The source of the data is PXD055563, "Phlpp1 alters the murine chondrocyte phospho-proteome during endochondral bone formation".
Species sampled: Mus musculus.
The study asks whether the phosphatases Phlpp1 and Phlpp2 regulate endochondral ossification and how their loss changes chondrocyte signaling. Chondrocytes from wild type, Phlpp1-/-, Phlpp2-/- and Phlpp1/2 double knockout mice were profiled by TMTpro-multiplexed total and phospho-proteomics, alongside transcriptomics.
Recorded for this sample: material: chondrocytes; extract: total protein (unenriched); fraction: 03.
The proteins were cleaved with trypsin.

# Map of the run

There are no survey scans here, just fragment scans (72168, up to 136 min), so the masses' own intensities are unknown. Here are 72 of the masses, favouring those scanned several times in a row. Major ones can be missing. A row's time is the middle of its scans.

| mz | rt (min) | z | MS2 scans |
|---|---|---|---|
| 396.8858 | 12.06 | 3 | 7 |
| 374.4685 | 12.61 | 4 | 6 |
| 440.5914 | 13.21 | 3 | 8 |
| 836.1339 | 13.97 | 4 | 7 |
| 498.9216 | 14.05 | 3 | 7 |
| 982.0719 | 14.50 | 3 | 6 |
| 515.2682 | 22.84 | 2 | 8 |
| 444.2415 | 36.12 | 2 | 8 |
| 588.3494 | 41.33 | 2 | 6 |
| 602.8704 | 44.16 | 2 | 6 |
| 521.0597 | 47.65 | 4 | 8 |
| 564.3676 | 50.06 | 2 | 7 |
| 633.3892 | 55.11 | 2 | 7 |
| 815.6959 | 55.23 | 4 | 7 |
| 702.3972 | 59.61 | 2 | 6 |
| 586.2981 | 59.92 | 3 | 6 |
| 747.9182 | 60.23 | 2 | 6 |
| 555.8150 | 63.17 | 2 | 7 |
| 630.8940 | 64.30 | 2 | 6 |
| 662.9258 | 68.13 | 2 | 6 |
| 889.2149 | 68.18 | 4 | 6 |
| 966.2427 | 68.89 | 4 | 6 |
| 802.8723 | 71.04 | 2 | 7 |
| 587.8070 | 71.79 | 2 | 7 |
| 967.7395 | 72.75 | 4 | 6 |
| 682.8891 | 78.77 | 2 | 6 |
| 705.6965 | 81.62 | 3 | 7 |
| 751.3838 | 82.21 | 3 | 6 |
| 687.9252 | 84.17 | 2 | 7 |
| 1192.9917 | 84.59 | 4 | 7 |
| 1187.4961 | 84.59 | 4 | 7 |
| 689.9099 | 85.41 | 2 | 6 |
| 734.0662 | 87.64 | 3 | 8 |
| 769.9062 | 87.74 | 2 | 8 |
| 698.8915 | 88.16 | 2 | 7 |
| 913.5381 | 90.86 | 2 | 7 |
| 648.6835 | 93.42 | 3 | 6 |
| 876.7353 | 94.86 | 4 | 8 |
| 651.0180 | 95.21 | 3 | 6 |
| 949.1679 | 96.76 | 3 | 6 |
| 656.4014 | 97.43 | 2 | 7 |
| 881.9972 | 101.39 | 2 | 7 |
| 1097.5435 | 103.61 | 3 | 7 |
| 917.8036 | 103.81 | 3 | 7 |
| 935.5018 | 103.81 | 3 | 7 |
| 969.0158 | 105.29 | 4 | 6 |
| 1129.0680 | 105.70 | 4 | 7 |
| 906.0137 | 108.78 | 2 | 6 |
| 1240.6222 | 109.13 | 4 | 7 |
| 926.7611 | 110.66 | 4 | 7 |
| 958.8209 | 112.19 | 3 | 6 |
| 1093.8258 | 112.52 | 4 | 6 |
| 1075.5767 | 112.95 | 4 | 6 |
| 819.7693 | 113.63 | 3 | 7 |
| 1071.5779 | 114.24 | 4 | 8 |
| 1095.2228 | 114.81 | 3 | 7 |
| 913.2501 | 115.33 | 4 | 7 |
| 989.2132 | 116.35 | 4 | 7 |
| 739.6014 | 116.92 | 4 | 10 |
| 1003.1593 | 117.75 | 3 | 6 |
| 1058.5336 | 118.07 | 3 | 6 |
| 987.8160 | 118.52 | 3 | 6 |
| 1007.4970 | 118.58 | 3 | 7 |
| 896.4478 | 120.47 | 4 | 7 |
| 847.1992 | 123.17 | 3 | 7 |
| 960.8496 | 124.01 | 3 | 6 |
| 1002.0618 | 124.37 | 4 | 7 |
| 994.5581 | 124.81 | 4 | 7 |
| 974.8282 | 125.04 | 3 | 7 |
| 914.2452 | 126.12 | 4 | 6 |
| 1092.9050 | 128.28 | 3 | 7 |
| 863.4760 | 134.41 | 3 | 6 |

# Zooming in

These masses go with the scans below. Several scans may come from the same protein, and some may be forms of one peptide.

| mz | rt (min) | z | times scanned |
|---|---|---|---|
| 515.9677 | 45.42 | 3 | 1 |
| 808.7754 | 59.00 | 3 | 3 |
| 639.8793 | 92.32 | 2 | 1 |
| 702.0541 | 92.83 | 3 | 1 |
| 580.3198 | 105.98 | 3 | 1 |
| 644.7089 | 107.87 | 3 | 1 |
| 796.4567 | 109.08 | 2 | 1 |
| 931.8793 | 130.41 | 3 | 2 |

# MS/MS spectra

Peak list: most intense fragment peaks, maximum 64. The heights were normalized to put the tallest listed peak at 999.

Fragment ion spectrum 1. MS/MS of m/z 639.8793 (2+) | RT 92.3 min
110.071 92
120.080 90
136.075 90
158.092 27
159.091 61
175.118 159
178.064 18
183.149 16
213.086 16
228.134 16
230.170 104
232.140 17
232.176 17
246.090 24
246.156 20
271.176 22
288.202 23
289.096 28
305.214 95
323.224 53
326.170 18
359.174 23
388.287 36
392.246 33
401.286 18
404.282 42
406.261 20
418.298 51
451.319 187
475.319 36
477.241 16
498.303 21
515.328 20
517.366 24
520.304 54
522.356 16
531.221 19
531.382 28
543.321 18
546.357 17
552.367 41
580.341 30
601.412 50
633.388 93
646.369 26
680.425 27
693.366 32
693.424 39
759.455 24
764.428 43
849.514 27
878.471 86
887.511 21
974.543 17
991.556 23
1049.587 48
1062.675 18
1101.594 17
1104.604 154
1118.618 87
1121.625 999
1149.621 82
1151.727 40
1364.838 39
Proposed peptides:
1. [TMTpro]-SQLMNLIR: 99%
From: Immediate early response 3-interacting protein 1 (Ier3ip1, Q9CR20)
Fragment matches: y1-NH3 158.092, y1 175.118, y2-NH3 271.176, y2 288.202, whole tag 305.214, b1 392.246, y3 401.286, y4-NH3 498.303, y4 515.328, b2 520.304, b3 633.388, y5 646.369, y6 759.455, b4 764.428, b5 878.471, y7 887.511, b6 991.556

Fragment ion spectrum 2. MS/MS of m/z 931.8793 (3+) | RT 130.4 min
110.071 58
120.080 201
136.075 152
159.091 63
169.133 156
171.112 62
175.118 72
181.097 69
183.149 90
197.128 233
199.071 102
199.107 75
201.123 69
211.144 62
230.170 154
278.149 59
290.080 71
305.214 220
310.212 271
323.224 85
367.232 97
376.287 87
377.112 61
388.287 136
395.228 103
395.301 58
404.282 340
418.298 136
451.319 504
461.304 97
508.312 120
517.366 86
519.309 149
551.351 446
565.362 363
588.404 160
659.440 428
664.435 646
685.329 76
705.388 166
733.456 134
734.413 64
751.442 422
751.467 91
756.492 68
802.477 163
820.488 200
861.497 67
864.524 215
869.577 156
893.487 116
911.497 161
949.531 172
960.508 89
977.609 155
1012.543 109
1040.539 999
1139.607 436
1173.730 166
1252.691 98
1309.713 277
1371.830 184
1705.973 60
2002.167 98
Proposed peptides:
1. [TMTpro]-VFLSC[Carbamidomethyl]EVIGIPTPVLIWNK[TMTpro]: 99%
From: Insulin-like growth factor-binding protein 7 (Igfbp7, Q61581)
Fragment matches: Imm-F 120.080, Imm-W 159.091, PV-CO internal 169.133, IG internal 171.112, PT-H2O internal 181.097, IP-CO internal 183.149, PV internal 197.128, PT internal 199.107, LS internal 201.123, IP internal 211.144, C[Carbamidomethyl]E internal 290.080, whole tag 305.214, PVL internal 310.212, a1 376.287, SC[Carbamidomethyl]E internal 377.112, PTPV internal 395.228, b1 404.282, y1 451.319, PTPVL internal 508.312, b2 551.351, y2 565.362, b3 664.435, b4-H2O 733.456, y3-NH3 734.413, y3 751.442, b4 751.467, y4 864.524, b5-H2O 893.487, b5 911.497, y5 977.609, a6 1012.543, b6 1040.539, b7 1139.607, y7 1173.730, b8 1252.691, b9 1309.713, y9 1371.830

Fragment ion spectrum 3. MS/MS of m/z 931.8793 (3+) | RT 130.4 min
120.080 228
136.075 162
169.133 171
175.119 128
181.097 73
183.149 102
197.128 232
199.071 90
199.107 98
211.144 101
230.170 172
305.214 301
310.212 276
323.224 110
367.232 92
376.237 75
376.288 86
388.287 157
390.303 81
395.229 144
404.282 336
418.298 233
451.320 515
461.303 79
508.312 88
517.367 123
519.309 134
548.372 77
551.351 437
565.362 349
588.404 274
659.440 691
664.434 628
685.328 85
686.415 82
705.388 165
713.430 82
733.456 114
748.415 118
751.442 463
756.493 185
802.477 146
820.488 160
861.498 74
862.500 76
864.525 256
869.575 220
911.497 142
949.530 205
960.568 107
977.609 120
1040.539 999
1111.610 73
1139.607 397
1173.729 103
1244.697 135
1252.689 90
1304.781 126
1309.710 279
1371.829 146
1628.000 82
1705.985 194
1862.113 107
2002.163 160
Same precursor as scan 2 and at about the same time. The peaks in common include that scan's b9, y1, y2, y3, y4, y5, y7 and y9.
Proposed peptides:
1. [TMTpro]-VFLSC[Carbamidomethyl]EVIGIPTPVLIWNK[TMTpro]: 99%
From: Insulin-like growth factor-binding protein 7 (Igfbp7, Q61581)
Fragment matches: Imm-F 120.080, PV-CO internal 169.133, PT-H2O internal 181.097, IP-CO internal 183.149, PV internal 197.128, PT internal 199.107, IP internal 211.144, whole tag 305.214, PVL internal 310.212, a1 376.288, PTPV internal 395.229, b1 404.282, y1 451.320, PTPVL internal 508.312, b2 551.351, y2 565.362, b3 664.434, y9++ 686.415, b4-H2O 733.456, y3 751.442, y4 864.525, b5 911.497, y5 977.609, b6 1040.539, a7 1111.610, b7 1139.607, y7 1173.729, b8 1252.689, b9 1309.710, y9 1371.829

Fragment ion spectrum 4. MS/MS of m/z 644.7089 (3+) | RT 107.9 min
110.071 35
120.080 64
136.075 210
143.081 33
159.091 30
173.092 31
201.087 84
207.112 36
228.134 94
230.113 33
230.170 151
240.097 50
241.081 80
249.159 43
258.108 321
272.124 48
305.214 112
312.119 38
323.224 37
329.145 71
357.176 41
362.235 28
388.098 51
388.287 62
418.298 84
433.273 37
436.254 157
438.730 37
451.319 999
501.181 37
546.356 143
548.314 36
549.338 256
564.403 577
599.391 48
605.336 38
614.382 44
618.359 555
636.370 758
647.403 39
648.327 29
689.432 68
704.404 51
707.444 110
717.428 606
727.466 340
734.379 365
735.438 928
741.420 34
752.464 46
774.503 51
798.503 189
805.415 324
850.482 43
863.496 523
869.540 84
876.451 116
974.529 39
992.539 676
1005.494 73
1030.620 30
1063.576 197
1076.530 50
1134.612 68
Proposed peptides:
1. [TMTpro]-MLSVQEAAAYLK[TMTpro]: 99%
From: Inner nuclear membrane protein Man1 (Lemd3, Q9WU40)
Fragment matches: Imm-Y 136.075, AA internal 143.081, EA-CO internal 173.092, EA internal 201.087, VQ internal 228.134, QE-CO internal 230.113, QE-H2O internal 240.097, QE internal 258.108, EAA internal 272.124, whole tag 305.214, QEA internal 329.145, VQE internal 357.176, b1 436.254, y1 451.319, b2 549.338, y2 564.403, b3-H2O 618.359, b3 636.370, a4 707.444, b4-H2O 717.428, y3 727.466, b4 735.438, y4 798.503, b5 863.496, y5 869.540, b6-H2O 974.529, b6 992.539, b7 1063.576, b8 1134.612

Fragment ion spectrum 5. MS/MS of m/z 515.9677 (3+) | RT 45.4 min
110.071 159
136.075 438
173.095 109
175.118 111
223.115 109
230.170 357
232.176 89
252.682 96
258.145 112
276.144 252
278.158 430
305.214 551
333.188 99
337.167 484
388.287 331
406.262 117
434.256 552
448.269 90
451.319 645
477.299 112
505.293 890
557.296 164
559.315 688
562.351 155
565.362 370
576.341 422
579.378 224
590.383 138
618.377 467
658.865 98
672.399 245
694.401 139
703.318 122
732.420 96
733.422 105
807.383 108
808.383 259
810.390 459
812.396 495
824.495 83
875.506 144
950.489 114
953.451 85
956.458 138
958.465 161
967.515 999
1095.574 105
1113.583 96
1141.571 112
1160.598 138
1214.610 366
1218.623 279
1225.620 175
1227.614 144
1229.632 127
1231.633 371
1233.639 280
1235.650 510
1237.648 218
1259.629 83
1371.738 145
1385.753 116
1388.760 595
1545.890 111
Proposed peptides:
1. [TMTpro]-RDIYDQK[TMTpro]: 98%
From: Calponin-3 (Cnn3, Q9DAW9)
Fragment matches: Imm-Y 136.075, whole tag 305.214, y1 451.319, b2-NH3 559.315, y2-NH3 562.351, b2 576.341, y2 579.378, b3-NH3 672.399, y3 694.401, b5-NH3 950.489, b5 967.515, b6 1095.574, precursor 1545.890

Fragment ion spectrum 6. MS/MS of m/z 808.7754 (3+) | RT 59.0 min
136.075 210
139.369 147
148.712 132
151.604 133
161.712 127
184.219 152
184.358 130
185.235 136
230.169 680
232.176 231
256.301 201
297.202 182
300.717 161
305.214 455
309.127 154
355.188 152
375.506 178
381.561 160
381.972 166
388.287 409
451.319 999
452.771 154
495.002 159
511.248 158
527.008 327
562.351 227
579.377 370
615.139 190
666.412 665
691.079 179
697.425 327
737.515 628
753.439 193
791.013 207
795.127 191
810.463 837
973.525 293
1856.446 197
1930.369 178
Proposed peptides: none found

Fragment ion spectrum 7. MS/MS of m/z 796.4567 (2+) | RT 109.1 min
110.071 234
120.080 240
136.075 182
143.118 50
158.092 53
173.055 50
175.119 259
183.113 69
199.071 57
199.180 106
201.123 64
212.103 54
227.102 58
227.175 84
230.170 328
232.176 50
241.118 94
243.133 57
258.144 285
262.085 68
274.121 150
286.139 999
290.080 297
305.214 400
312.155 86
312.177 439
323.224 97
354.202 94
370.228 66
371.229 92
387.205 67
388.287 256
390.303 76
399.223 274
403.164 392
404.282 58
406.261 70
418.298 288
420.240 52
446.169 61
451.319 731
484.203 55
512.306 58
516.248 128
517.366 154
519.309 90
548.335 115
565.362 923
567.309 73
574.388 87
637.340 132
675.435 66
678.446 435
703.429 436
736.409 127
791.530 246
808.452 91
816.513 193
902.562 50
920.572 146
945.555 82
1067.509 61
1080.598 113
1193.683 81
Proposed peptides:
1. DGIILC[Carbamidomethyl]ELINK[TMTpro]: 99%
From: Calponin-3 (Cnn3, Q9DAW9)
Fragment matches: b2 173.055, a3 258.144, b3 286.139, whole tag 305.214, a4 371.229, ILC[Carbamidomethyl] internal 387.205, b4 399.223, LC[Carbamidomethyl]E internal 403.164, y1 451.319, b5 512.306, ILC[Carbamidomethyl]E internal 516.248, y2-NH3 548.335, y2 565.362, y3 678.446, y4 791.530, y5-H2O 902.562, y5 920.572, y6 1080.598, y7 1193.683

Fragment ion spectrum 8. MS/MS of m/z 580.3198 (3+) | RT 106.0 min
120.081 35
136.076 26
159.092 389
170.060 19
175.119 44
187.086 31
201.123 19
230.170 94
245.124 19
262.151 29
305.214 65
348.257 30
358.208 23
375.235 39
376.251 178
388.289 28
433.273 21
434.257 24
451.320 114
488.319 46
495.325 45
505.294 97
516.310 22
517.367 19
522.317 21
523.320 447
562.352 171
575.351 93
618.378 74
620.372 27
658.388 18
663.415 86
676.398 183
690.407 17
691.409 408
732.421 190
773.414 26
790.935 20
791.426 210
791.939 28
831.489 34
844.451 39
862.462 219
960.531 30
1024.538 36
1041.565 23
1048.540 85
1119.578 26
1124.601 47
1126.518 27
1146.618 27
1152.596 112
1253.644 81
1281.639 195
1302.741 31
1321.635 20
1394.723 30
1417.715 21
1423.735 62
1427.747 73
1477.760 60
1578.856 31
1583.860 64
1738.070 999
Proposed peptides:
1. [TMTpro]-AFPAWADTSILSR: 99%
From: Methylmalonate-semialdehyde/malonate-semialdehyde dehydrogenase [acylating], mitochondrial (Aldh6a1, Q9EQ20)
Fragment matches: Imm-F 120.081, Imm-W 159.092, y1 175.119, SI internal 201.123, y2-NH3 245.124, y2 262.151, whole tag 305.214, a1 348.257, y3-NH3 358.208, y3 375.235, b1 376.251, y4 488.319, a2 495.325, b2 523.320, y5 575.351, b3 620.372, y6-H2O 658.388, a4 663.415, y6 676.398, b4 691.409, y7-H2O 773.414, y7 791.426, y8-H2O 844.451, y8 862.462, y9 1048.540, y10 1119.578

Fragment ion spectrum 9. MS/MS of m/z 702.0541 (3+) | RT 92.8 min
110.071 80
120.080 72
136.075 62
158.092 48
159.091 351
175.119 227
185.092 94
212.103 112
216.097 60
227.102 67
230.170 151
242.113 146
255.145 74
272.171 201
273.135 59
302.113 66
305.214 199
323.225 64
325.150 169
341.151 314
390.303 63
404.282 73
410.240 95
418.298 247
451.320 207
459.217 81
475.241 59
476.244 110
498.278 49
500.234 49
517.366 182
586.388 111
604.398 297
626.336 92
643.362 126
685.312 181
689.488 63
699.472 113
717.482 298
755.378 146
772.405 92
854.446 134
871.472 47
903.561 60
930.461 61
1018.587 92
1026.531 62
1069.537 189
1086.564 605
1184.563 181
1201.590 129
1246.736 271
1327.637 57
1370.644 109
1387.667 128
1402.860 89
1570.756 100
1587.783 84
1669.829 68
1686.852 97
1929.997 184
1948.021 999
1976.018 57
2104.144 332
Proposed peptides:
1. [TMTpro]-LVSLWDSQVEQSRPR: 99%
From: Peroxisomal N(1)-acetyl-spermine/spermidine oxidase (Paox, Q8C0L6)
Fragment matches: y1-NH3 158.092, Imm-W 159.091, y1 175.119, SQ internal 216.097, y2-NH3 255.145, y2 272.171, WD internal 302.113, whole tag 305.214, a1 390.303, b1 418.298, y4-NH3 498.278, b2 517.366, b3-H2O 586.388, b3 604.398, y5-NH3 626.336, y5 643.362, a4 689.488, b4-H2O 699.472, b4 717.482, y6-NH3 755.378, y6 772.405, y7-NH3 854.446, y7 871.472, b5 903.561, b6 1018.587, y9-NH3 1069.537, y9 1086.564, y10-NH3 1184.563, y10 1201.590, y11-NH3 1370.644, y11 1387.667, y13-NH3 1570.756, y13 1587.783, y14-NH3 1669.829, y14 1686.852, precursor 2104.144

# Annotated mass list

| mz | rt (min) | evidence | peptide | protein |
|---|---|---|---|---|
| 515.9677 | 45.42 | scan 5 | [TMTpro]-RDIYDQK[TMTpro] | Cnn3 |
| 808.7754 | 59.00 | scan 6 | unknown | - |
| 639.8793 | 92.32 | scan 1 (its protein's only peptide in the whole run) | [TMTpro]-SQLMNLIR | Ier3ip1 (rests on one peptide) |
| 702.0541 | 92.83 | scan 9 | [TMTpro]-LVSLWDSQVEQSRPR | Paox |
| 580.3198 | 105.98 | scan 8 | [TMTpro]-AFPAWADTSILSR | Aldh6a1 |
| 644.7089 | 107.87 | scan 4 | [TMTpro]-MLSVQEAAAYLK[TMTpro] | Lemd3 |
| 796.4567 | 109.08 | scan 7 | DGIILC[Carbamidomethyl]ELINK[TMTpro] | Cnn3 |
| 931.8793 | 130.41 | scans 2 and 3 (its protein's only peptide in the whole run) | [TMTpro]-VFLSC[Carbamidomethyl]EVIGIPTPVLIWNK[TMTpro] | Igfbp7 (rests on one peptide) |

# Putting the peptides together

- Scans 5 and 7: 2 peptides of Calponin-3 (Cnn3, Q9DAW9). These scans cover residues 54-64 and 226-232 of its 330 residues.